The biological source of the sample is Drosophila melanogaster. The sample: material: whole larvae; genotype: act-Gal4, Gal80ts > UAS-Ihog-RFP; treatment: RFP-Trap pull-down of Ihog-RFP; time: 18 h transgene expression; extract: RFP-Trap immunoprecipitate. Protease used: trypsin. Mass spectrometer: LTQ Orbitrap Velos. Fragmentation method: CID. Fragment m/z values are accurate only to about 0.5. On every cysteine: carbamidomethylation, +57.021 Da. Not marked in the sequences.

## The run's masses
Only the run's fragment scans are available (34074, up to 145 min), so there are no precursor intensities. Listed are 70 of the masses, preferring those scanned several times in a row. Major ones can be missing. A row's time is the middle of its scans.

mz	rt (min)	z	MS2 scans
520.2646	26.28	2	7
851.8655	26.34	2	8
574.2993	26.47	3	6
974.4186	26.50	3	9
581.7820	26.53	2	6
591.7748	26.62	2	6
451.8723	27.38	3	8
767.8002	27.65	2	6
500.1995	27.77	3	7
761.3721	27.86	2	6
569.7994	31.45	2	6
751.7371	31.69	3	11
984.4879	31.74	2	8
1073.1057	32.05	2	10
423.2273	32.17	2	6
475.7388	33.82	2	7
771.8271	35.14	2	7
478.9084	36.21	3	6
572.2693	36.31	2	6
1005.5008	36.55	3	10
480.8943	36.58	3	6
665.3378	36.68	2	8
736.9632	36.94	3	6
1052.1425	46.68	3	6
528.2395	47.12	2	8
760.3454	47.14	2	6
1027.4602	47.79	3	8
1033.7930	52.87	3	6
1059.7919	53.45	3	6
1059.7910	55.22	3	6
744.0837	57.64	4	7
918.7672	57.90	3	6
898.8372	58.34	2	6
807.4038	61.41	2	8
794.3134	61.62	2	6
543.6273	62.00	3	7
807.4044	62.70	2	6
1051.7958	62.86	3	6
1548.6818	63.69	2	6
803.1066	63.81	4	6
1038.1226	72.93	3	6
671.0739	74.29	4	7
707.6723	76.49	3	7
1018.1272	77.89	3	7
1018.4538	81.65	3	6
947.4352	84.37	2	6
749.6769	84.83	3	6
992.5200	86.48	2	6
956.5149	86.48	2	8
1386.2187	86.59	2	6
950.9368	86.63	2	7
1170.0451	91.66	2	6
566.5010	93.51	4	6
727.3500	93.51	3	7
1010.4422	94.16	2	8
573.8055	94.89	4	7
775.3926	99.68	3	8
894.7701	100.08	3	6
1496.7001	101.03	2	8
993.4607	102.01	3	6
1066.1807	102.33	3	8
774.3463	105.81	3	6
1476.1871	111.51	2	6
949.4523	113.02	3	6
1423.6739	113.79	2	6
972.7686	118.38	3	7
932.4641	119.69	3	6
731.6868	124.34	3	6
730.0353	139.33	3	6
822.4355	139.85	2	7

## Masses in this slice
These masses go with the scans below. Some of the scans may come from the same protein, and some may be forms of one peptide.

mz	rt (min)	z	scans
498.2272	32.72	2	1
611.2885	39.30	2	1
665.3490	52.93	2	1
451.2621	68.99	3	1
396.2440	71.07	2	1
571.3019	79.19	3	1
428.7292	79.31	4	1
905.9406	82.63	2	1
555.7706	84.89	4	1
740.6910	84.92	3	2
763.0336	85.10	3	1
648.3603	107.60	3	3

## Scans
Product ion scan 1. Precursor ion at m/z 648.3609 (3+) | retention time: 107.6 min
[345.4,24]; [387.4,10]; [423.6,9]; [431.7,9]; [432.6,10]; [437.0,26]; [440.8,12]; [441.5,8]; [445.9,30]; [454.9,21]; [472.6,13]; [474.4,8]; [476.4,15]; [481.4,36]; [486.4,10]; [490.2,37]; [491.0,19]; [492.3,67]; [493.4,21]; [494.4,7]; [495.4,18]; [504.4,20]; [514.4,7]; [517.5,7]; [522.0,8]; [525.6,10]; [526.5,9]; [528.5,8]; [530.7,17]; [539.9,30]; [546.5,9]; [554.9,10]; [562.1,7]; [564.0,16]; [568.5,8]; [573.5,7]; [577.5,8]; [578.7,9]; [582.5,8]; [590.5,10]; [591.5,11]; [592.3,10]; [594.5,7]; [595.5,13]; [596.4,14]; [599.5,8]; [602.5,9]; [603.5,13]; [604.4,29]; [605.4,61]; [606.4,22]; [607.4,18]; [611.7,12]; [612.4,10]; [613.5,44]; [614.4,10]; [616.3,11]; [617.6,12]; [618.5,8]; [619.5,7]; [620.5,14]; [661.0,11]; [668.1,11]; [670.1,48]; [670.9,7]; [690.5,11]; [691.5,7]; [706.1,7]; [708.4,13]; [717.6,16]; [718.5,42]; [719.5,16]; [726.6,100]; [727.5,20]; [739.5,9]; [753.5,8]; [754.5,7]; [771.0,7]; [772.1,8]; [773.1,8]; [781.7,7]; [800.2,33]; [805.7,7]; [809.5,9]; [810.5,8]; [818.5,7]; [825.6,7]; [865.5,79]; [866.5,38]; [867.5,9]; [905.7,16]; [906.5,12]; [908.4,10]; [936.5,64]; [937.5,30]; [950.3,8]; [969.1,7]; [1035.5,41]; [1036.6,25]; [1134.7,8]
Assignments: 345.4 is y3, 605.4 is y5, 718.5 is y6, 865.5 is y7, 936.5 is y8, 1035.5 is y9, 1134.7 is y10, 708.4 is b6, 809.5 is b7, 908.4 is b8, 454.9 is b8++, 504.4 is b9++, 539.9 is b10++, 613.5 is b11++, 670.1 is b12++, 800.2 is b14++, 445.9 is b8-H2O++, 492.3 is y4 or b4, 717.6 is b13-H2O++ or y13-H2O++, 726.6 is y13++ or b13++, 606.4 is y5 isotope, 719.5 is y6 isotope, 866.5 is y7 isotope, 937.5 is y8 isotope, 1036.6 is y9 isotope
Peptide call: HEKPDTTVVAFLIFPTK
Confidence: 0.99
Protein: Glycogen [starch] synthase (Glys, Q9VFC8)

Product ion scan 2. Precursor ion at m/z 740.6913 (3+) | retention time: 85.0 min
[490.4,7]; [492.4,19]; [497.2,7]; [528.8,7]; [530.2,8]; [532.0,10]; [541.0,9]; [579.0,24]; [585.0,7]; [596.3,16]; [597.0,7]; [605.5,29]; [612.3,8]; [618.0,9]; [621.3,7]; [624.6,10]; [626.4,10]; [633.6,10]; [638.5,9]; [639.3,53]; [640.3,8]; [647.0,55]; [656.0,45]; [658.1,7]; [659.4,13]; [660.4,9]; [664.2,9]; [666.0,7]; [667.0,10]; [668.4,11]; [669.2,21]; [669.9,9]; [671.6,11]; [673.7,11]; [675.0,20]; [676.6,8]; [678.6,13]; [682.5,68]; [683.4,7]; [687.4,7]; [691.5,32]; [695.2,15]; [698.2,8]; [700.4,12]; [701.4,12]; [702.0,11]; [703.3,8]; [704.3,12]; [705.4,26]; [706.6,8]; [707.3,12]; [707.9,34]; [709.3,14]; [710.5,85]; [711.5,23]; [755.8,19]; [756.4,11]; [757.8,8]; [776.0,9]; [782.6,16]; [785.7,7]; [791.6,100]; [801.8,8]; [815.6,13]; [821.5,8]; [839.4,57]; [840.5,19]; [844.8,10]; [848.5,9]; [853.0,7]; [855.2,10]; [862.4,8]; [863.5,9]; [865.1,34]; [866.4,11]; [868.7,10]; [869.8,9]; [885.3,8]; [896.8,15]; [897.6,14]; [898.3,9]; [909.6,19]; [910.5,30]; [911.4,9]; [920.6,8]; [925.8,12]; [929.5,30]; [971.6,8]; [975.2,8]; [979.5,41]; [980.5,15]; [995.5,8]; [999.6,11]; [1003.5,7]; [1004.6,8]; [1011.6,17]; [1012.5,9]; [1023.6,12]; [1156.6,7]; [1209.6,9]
Assignments: 492.4 is y4, 639.3 is y5, 710.5 is y6, 839.4 is y7, 910.5 is y8, 1011.6 is y9, 1004.6 is y17++, 866.4 is b7, 979.5 is b8, 490.4 is b8++, 541.0 is b9++, 1209.6 is b10, 605.5 is b10++, 656.0 is b11++, 691.5 is b12++, 791.6 is b14++, 865.1 is b15++, 929.5 is b16++, 1023.6 is b18++, 821.5 is y7-H2O, 995.5 is y17-H2O++, 848.5 is b7-H2O, 647.0 is b11-H2O++, 640.3 is y5 isotope, 711.5 is y6 isotope, 840.5 is y7 isotope, 911.4 is y8 isotope, 980.5 is b8 isotope, 1012.5 is y9 isotope
Peptide call: LVTHHYDITETAEAFETSR
Confidence: 0.99
Protein: Sorbitol dehydrogenase (Sord2, O96299)

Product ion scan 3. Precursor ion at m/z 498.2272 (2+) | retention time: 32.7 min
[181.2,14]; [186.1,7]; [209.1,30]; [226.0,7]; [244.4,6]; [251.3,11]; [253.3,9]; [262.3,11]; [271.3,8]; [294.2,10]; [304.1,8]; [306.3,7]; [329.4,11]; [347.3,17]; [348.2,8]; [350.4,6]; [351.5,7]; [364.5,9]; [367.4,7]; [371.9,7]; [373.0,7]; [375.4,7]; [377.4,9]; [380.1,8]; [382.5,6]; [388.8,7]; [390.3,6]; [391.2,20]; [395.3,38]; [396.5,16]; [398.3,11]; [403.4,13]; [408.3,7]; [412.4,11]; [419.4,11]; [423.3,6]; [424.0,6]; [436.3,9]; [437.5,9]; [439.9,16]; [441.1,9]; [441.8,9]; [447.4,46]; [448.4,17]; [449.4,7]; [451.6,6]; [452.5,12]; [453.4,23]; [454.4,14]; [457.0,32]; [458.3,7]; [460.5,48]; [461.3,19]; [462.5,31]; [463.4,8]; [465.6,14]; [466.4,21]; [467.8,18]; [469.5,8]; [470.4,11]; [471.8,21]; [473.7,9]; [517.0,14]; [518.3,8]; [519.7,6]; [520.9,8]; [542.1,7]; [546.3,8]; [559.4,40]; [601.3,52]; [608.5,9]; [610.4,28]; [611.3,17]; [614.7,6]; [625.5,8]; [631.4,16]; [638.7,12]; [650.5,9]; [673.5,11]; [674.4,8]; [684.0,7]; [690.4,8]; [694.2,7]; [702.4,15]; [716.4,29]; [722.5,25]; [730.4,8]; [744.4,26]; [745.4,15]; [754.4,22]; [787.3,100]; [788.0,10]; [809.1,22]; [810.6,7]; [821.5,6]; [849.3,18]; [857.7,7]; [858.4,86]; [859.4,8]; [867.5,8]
Assignments: 294.2 is y2, 601.3 is y4, 716.4 is y5, 787.3 is y6, 858.4 is y7, 209.1 is b2, 395.3 is b4, 702.4 is b6, 849.3 is b7, 181.2 is a2, 859.4 is y7 isotope
Peptide call: HAADFCFK
Confidence: 0.85
Protein: Sorbitol dehydrogenase (Sord2, O96299)

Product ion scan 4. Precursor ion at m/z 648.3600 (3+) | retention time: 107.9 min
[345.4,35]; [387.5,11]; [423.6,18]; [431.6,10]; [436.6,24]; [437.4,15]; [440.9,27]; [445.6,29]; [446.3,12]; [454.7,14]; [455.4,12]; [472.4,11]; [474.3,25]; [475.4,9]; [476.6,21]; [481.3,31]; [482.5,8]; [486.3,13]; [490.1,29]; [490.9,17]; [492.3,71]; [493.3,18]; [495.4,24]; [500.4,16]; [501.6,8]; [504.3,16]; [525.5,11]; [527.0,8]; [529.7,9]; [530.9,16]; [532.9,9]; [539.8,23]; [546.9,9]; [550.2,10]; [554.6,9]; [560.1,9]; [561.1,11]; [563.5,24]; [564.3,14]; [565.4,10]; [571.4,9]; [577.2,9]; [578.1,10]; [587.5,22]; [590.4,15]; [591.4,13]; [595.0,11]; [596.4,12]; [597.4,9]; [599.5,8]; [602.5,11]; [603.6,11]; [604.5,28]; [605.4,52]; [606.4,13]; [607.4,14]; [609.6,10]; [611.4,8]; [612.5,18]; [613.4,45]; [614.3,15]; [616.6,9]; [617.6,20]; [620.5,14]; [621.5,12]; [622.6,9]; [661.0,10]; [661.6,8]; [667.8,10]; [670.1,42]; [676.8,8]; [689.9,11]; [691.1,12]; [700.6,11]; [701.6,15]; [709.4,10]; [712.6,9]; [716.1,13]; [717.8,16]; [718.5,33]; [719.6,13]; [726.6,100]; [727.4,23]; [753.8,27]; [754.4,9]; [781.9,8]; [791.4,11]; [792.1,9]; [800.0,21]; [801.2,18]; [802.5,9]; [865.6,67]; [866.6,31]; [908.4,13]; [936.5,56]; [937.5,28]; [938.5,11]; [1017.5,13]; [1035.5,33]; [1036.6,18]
Same precursor as scan 1 and at about the same time. The peaks in common include that scan's b12++, b14++, y3, y5, y6, y7, y8 and y9.
Assignments: 345.4 is y3, 605.4 is y5, 718.5 is y6, 865.6 is y7, 936.5 is y8, 1035.5 is y9, 908.4 is b8, 454.7 is b8++, 504.3 is b9++, 539.8 is b10++, 613.4 is b11++, 670.1 is b12++, 800.0 is b14++, 474.3 is b4-H2O or y4-H2O, 492.3 is y4 or b4, 726.6 is y13++ or b13++, 606.4 is y5 isotope, 719.6 is y6 isotope, 866.6 is y7 isotope, 937.5 is y8 isotope, 1036.6 is y9 isotope
Peptide call: HEKPDTTVVAFLIFPTK
Confidence: 0.99
Protein: Glycogen [starch] synthase (Glys, Q9VFC8)

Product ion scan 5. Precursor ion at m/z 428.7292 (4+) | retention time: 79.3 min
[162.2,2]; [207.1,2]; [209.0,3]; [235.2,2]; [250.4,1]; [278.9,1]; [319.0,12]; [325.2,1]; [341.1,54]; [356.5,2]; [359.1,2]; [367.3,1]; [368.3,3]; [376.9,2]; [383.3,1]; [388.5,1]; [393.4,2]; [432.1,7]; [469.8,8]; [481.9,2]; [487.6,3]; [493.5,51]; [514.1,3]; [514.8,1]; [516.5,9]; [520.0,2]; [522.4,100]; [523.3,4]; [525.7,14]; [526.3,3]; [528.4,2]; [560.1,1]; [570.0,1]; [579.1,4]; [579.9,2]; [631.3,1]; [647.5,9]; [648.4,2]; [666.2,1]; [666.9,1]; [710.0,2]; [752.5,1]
Assignments: 525.7 is y5, 579.1 is y10++, 647.5 is y11++, 469.8 is y12+++, 493.5 is y13+++, 522.4 is y14+++, 207.1 is a2
Peptide call: FSAIHEFQNLHAVAK
Confidence: 0.99
Protein: Glycogen [starch] synthase (Glys, Q9VFC8)

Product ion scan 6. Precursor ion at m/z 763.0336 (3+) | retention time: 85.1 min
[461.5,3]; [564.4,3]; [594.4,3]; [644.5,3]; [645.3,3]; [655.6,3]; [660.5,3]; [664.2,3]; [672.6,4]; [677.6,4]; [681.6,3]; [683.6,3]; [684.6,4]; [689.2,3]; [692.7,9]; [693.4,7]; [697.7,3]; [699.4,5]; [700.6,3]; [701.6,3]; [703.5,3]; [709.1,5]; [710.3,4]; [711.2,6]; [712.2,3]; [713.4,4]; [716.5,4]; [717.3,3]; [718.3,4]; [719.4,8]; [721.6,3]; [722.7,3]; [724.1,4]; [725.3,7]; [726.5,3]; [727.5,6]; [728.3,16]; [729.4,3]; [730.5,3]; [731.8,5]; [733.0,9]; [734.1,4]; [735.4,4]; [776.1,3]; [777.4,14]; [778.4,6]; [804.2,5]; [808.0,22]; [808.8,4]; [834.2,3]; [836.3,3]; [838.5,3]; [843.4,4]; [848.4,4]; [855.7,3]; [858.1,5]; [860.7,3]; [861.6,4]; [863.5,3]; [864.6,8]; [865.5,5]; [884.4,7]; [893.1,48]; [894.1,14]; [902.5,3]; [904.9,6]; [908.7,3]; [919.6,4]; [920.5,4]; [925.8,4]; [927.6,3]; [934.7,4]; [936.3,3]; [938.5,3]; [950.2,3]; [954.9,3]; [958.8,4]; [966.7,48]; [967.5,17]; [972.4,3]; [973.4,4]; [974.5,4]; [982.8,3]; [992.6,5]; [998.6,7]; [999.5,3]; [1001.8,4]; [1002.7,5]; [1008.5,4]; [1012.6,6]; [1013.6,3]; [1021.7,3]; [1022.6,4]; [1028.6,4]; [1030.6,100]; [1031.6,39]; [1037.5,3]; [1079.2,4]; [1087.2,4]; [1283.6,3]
Assignments: 777.4 is y7, 692.7 is y13++, 808.0 is y15++, 893.1 is y17++, 966.7 is y18++, 1030.6 is y20++, 902.5 is b9, 778.4 is y7 isotope
Peptide call: LIGAFGLTEPNHGSDPAGM(+15.99)ETR picked at isotope +1
Confidence: 0.98
Protein: glutaryl-CoA dehydrogenase (ETF) (152078_at, Q9VMC6)

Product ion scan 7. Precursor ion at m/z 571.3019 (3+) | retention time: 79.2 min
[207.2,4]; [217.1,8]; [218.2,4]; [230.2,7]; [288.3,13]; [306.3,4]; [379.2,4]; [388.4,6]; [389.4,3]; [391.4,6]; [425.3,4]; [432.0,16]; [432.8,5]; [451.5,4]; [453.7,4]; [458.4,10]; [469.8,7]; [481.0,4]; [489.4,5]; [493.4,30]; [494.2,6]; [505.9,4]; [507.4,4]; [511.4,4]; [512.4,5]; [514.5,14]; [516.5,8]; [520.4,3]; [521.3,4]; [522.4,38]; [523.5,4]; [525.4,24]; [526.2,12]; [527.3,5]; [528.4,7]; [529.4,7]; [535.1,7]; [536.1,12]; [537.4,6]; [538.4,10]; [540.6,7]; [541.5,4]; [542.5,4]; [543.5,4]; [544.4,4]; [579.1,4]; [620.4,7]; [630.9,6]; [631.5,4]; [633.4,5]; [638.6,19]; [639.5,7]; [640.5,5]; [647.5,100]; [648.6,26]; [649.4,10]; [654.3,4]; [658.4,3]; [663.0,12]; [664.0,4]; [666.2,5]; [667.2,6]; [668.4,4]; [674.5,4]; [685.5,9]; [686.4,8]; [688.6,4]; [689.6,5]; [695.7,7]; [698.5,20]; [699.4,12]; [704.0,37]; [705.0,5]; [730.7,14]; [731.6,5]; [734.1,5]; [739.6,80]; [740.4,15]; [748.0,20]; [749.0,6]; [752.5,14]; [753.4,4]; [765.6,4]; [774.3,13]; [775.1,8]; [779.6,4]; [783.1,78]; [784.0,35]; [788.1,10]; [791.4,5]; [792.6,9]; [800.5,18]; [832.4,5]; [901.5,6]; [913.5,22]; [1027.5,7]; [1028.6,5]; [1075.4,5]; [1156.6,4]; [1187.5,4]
Same neutral mass as scan 5, in a different charge state and at about the same time. The peaks in common include that scan's y5, y11++, y13+++ and y14+++.
Assignments: 388.4 is y4, 525.4 is y5, 638.6 is y6, 752.5 is y7, 1027.5 is y9, 514.5 is y9++, 1156.6 is y10, 647.5 is y11++, 704.0 is y12++, 739.6 is y13++, 493.4 is y13+++, 783.1 is y14++, 522.4 is y14+++, 306.3 is b3, 685.5 is b6, 832.4 is b7, 663.0 is b11++, 698.5 is b12++, 748.0 is b13++, 730.7 is y13-H2O++, 217.1 is b2-H2O, 288.3 is b3-H2O, 207.2 is a2, 432.0 is y11+++ or y8-H2O++, 639.5 is y6 isotope, 753.4 is y7 isotope, 1028.6 is y9 isotope
Peptide call: FSAIHEFQNLHAVAK
Confidence: 0.99
Protein: Glycogen [starch] synthase (Glys, Q9VFC8)

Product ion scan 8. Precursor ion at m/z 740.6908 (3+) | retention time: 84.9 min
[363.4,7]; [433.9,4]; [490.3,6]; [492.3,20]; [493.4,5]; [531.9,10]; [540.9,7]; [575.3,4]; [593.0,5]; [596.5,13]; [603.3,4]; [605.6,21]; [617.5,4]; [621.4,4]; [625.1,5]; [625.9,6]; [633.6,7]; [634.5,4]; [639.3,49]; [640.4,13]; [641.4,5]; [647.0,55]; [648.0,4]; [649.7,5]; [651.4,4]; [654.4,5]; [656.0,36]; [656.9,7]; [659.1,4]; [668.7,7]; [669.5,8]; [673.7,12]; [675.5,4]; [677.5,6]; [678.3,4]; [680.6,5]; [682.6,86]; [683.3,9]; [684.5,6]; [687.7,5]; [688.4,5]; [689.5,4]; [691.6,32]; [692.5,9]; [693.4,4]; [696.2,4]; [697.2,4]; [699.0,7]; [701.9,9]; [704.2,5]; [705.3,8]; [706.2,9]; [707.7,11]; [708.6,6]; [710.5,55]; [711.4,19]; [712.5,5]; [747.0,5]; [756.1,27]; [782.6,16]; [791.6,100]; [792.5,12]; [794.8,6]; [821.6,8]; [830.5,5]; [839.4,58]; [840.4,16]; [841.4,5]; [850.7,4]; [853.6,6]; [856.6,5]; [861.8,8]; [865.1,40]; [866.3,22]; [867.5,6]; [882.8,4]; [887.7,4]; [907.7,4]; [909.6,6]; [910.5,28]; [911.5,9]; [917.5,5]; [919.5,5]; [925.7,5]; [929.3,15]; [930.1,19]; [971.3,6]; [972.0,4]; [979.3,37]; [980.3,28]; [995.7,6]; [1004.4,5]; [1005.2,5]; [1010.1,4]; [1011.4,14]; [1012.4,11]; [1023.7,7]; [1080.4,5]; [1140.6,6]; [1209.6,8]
Same precursor as scan 2 and at about the same time. The peaks in common include that scan's b15++, b16++, y4, y5, y6, y7, y8 and y9.
Assignments: 492.3 is y4, 639.3 is y5, 710.5 is y6, 839.4 is y7, 910.5 is y8, 1011.4 is y9, 1140.6 is y10, 1209.6 is b10, 605.6 is b10++, 656.0 is b11++, 691.6 is b12++, 756.1 is b13++, 791.6 is b14++, 865.1 is b15++, 929.3 is b16++, 531.9 is b9-H2O++, 596.5 is b10-H2O++, 647.0 is b11-H2O++, 782.6 is b14-H2O++, 682.6 is b12-H2O++ or b18+++, 493.4 is y4 isotope, 640.4 is y5 isotope, 711.4 is y6 isotope, 840.4 is y7 isotope, 911.5 is y8 isotope, 1012.4 is y9 isotope
Peptide call: LVTHHYDITETAEAFETSR
Confidence: 0.99
Protein: Sorbitol dehydrogenase (Sord2, O96299)

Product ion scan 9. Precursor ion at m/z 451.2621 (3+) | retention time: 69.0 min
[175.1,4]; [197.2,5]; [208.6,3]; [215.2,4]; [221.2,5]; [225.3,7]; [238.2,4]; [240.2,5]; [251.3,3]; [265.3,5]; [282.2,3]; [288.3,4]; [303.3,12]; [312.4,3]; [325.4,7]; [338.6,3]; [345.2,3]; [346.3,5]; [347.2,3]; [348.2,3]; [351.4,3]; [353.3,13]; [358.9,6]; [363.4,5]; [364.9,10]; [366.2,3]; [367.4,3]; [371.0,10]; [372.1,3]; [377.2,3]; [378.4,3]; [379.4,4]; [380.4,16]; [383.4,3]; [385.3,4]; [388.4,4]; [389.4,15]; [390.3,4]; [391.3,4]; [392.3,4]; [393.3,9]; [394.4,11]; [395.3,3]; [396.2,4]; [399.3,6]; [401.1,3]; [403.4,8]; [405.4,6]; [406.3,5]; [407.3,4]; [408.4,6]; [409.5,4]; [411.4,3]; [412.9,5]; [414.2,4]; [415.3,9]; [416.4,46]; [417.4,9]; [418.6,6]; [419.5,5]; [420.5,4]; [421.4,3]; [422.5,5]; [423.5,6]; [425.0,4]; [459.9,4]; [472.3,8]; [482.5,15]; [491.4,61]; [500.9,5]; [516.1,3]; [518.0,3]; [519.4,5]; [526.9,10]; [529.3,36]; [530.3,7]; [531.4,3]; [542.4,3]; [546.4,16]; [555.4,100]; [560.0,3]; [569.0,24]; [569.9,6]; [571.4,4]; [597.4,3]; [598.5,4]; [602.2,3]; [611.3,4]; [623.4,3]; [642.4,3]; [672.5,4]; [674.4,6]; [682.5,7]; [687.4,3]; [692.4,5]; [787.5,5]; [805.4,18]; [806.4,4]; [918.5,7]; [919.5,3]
Assignments: 175.1 is y1, 303.3 is y2, 416.4 is y3, 529.3 is y4, 642.4 is y5, 491.4 is y8++, 526.9 is y9++, 555.4 is y10++, 472.3 is b5, 482.5 is y8-H2O++, 546.4 is y10-H2O++, 353.3 is b4-H2O, 805.4 is b8-H2O, 403.4 is b8-H2O++, 371.0 is y10+++ or b4, 417.4 is y3 isotope, 530.3 is y4 isotope, 806.4 is b8-H2O isotope
Peptide call: ELGATHTLLLQR
Confidence: 0.99
Protein: Sorbitol dehydrogenase (Sord2, O96299)

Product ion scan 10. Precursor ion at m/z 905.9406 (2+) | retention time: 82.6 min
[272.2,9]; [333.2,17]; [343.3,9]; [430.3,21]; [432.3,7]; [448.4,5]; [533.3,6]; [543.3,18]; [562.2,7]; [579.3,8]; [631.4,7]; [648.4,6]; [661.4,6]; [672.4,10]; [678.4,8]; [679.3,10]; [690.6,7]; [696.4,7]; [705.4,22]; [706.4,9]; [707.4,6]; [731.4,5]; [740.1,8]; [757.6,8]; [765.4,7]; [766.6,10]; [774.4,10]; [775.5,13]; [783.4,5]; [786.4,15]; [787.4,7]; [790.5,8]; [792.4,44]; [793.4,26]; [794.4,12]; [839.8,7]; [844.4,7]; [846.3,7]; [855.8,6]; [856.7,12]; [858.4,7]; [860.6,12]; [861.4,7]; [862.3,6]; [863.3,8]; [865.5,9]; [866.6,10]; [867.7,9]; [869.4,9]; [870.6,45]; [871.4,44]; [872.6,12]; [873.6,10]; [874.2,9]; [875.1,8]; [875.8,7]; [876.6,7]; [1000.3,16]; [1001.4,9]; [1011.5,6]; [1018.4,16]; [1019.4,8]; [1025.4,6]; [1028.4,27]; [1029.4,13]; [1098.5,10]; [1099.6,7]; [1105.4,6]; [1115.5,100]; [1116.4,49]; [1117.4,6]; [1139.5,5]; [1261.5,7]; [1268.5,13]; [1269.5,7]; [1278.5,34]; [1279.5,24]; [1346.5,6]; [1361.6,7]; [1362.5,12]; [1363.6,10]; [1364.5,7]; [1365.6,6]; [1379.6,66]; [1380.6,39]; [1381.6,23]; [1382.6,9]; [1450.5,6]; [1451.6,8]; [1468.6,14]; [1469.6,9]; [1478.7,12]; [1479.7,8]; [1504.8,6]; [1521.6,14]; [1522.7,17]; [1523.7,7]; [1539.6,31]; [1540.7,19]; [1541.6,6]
Assignments: 272.2 is y2, 430.3 is y4, 543.3 is y5, 672.4 is y6, 786.4 is y7, 1028.4 is y9, 1115.5 is y10, 1278.5 is y11, 1379.6 is y12, 1478.7 is y13, 775.5 is y14++, 432.3 is b4, 533.3 is b5, 696.4 is b6, 783.4 is b7, 1025.4 is b9, 1139.5 is b10, 1268.5 is b11, 1381.6 is b12, 1468.6 is b13, 1539.6 is b14, 1011.5 is y9-NH3, 1098.5 is y10-NH3, 1261.5 is y11-NH3, 1361.6 is y12-H2O, 1362.5 is y12-NH3, 678.4 is b6-H2O, 679.3 is b6-NH3, 765.4 is b7-H2O, 1450.5 is b13-H2O, 1451.6 is b13-NH3, 1521.6 is b14-H2O, 1522.7 is b14-NH3, 787.4 is y7 isotope, 1029.4 is y9 isotope, 1099.6 is y10-NH3 isotope, 1116.4 is y10 isotope, 1269.5 is b11 isotope, 1279.5 is y11 isotope, 1380.6 is y12 isotope, 1382.6 is b12 isotope, 1469.6 is b13 isotope, 1479.7 is y13 isotope, 1523.7 is b14-NH3 isotope, 1540.7 is b14 isotope
Peptide call: NFAVTYSQNNELSAPR
Confidence: 0.99
Protein: Glycogen [starch] synthase (Glys, Q9VFC8)

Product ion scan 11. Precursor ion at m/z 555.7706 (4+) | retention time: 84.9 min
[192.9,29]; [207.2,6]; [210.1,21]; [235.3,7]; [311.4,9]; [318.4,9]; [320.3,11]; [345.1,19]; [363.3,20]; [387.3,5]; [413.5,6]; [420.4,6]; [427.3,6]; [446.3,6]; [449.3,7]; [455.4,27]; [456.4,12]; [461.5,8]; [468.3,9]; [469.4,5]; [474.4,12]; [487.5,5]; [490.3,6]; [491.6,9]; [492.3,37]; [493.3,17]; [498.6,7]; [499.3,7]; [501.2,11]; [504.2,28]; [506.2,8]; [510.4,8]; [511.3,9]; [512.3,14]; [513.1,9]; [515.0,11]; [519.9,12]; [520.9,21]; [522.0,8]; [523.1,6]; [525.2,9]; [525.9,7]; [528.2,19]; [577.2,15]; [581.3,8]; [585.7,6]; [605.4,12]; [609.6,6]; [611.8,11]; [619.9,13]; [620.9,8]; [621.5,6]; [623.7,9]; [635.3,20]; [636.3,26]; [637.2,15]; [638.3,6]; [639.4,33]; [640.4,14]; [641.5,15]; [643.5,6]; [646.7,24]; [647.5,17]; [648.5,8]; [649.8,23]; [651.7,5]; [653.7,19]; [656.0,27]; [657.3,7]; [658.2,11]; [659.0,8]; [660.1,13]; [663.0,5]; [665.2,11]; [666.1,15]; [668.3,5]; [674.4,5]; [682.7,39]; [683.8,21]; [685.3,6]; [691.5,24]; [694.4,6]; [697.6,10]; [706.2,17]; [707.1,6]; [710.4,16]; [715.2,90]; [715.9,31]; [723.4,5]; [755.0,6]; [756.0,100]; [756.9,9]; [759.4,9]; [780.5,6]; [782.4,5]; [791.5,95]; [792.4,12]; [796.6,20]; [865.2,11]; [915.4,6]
The same neutral mass as scan 2, in a different charge state and at about the same time. The peaks in common include scan 2's b10++, b11++, b12++, b14++, b15++, y4, y5 and y6.
Assignments: 363.3 is y3, 492.3 is y4, 639.4 is y5, 710.4 is y6, 506.2 is y9++, 605.4 is b10++, 656.0 is b11++, 691.5 is b12++, 756.0 is b13++, 791.5 is b14++, 865.2 is b15++, 682.7 is b18+++ or b12-H2O++, 640.4 is y5 isotope
Peptide call: LVTHHYDITETAEAFETSR
Confidence: 0.99
Protein: Sorbitol dehydrogenase (Sord2, O96299)

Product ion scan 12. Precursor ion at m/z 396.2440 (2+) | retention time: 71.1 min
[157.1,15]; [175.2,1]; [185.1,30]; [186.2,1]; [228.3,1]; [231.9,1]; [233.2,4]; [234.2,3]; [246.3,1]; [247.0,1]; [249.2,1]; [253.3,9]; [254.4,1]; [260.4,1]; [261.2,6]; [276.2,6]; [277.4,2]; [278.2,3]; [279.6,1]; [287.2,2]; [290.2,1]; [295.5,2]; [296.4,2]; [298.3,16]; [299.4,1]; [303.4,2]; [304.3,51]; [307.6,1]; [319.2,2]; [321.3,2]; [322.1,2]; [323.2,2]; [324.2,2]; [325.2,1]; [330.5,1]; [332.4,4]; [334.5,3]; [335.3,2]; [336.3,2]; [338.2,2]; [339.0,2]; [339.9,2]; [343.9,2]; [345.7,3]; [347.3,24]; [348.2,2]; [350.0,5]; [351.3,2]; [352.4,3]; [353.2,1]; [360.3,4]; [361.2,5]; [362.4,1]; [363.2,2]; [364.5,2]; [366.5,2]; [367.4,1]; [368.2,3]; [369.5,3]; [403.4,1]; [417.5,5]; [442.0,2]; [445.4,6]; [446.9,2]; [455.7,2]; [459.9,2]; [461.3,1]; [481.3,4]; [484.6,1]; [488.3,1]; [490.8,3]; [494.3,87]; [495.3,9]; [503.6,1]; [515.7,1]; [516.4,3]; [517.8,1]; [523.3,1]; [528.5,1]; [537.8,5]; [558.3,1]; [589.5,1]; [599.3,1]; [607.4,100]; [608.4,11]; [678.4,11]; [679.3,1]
Assignments: 276.2 is y2, 347.3 is y3, 494.3 is y4, 607.4 is y5, 304.3 is y5++, 678.4 is y6, 185.1 is b2, 298.3 is b3, 445.4 is b4, 516.4 is b5, 157.1 is a2 or y1-H2O, 495.3 is y4 isotope, 608.4 is y5 isotope, 679.3 is y6 isotope
Peptide call: LAIFATR
Confidence: 0.99
Protein: Sorbitol dehydrogenase (Sord2, O96299)

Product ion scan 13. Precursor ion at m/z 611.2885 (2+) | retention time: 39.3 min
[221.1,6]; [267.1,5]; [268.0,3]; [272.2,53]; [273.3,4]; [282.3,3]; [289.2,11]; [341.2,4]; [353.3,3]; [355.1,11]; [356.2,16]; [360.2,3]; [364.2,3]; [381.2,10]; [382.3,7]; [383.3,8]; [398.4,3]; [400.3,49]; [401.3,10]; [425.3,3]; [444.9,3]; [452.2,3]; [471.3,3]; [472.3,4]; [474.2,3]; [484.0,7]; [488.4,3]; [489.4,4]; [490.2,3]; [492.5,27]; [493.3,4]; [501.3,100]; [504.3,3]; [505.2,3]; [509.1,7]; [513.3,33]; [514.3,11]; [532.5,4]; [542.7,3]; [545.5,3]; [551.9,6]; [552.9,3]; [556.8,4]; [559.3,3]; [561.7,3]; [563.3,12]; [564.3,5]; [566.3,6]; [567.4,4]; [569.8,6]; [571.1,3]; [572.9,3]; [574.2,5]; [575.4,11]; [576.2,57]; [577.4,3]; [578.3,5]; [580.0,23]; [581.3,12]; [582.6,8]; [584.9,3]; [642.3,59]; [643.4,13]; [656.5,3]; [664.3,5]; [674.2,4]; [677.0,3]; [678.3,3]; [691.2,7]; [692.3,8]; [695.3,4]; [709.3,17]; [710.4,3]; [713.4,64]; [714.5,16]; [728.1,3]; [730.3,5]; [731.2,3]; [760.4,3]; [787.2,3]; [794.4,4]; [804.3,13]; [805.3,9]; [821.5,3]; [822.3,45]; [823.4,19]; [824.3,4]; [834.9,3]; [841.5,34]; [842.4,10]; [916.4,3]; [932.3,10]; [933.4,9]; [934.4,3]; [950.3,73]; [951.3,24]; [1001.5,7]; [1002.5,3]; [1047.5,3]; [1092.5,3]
Assignments: 272.2 is y2, 400.3 is y3, 513.3 is y4, 642.3 is y5, 713.4 is y6, 841.5 is y7, 1001.5 is y8, 501.3 is y8++, 221.1 is b2, 381.2 is b3, 509.1 is b4, 580.0 is b5, 709.3 is b6, 822.3 is b7, 950.3 is b8, 1047.5 is b9, 563.3 is b5-NH3, 691.2 is b6-H2O, 692.3 is b6-NH3, 804.3 is b7-H2O, 932.3 is b8-H2O, 401.3 is y3 isotope, 514.3 is y4 isotope, 564.3 is b5-NH3 isotope, 643.4 is y5 isotope, 710.4 is b6 isotope, 714.5 is y6 isotope, 823.4 is b7 isotope, 842.4 is y7 isotope, 951.3 is b8 isotope, 1002.5 is y8 isotope
Peptide call: GYCQAELQPR
Confidence: 0.99
Protein: glutaryl-CoA dehydrogenase (ETF) (152078_at, Q9VMC6)

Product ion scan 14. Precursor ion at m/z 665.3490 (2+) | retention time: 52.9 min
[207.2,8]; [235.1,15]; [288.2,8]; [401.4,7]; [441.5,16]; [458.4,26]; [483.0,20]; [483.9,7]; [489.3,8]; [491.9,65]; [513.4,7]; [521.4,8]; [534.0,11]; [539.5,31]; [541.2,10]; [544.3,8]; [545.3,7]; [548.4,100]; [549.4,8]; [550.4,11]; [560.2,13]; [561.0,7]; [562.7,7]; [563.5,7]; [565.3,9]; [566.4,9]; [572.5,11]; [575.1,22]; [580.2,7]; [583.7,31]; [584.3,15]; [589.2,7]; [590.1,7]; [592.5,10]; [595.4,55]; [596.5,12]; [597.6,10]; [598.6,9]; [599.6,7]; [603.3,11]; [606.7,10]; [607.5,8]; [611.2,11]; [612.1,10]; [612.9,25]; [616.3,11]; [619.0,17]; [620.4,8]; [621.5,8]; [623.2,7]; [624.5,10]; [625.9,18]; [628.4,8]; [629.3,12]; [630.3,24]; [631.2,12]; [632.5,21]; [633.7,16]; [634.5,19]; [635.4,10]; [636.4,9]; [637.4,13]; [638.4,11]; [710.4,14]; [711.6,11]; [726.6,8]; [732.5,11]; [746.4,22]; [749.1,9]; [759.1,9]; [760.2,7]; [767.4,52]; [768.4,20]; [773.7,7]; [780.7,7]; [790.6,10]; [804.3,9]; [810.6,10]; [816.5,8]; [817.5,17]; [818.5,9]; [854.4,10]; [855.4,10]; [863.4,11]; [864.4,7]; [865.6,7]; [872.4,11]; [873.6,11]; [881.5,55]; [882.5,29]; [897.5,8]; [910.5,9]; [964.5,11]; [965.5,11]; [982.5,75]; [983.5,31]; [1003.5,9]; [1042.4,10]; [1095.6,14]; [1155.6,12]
Assignments: 288.2 is y2, 401.4 is y3, 458.4 is y4, 595.4 is y5, 710.4 is y6, 767.4 is y7, 881.5 is y8, 982.5 is y9, 491.9 is y9++, 1095.6 is y10, 548.4 is y10++, 583.7 is y11++, 235.1 is b2, 563.5 is b5, 620.4 is b6, 872.4 is b8, 1155.6 is b11, 863.4 is y8-H2O, 964.5 is y9-H2O, 965.5 is y9-NH3, 539.5 is y10-H2O++, 603.3 is b6-NH3, 854.4 is b8-H2O, 855.4 is b8-NH3, 207.2 is a2, 596.5 is y5 isotope, 768.4 is y7 isotope, 882.5 is y8 isotope, 983.5 is y9 isotope
Peptide call: YAITNGDHGIIR
Confidence: 0.99
Protein: Coatomer subunit alpha (alphaCOP, Q9W0B8)

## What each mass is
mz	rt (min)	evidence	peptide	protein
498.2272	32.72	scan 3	HAADFCFK	Sord2
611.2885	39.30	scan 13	GYCQAELQPR	glutaryl-CoA dehydrogenase (ETF) (Q9VMC6)
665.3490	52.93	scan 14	YAITNGDHGIIR	alphaCOP
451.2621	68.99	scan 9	ELGATHTLLLQR	Sord2
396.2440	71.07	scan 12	LAIFATR	Sord2
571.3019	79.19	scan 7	FSAIHEFQNLHAVAK	Glys
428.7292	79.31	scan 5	FSAIHEFQNLHAVAK	Glys
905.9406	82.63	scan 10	NFAVTYSQNNELSAPR	Glys
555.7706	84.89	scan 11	LVTHHYDITETAEAFETSR	Sord2
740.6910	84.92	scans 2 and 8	LVTHHYDITETAEAFETSR	Sord2
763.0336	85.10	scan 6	LIGAFGLTEPNHGSDPAGM(+15.99)ETR picked at isotope +1	glutaryl-CoA dehydrogenase (ETF) (Q9VMC6)
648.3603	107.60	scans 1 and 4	HEKPDTTVVAFLIFPTK	Glys

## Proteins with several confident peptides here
- Scans 1, 4, 5, 7 and 10: 3 peptides of Glycogen [starch] synthase (Glys, Q9VFC8). These scans cover residues 190-205, 318-332 and 386-402 of its 709 residues.
- Scans 2, 3, 8, 9, 11 and 12: 4 peptides of Sorbitol dehydrogenase (Sord2, O96299). These scans cover residues 131-138, 211-222, 256-262 and 318-336 of its 360 residues.
- Scans 6 and 13: 2 peptides of glutaryl-CoA dehydrogenase (ETF) (152078_at, Q9VMC6). These scans cover residues 54-63 and 154-175 of its 419 residues.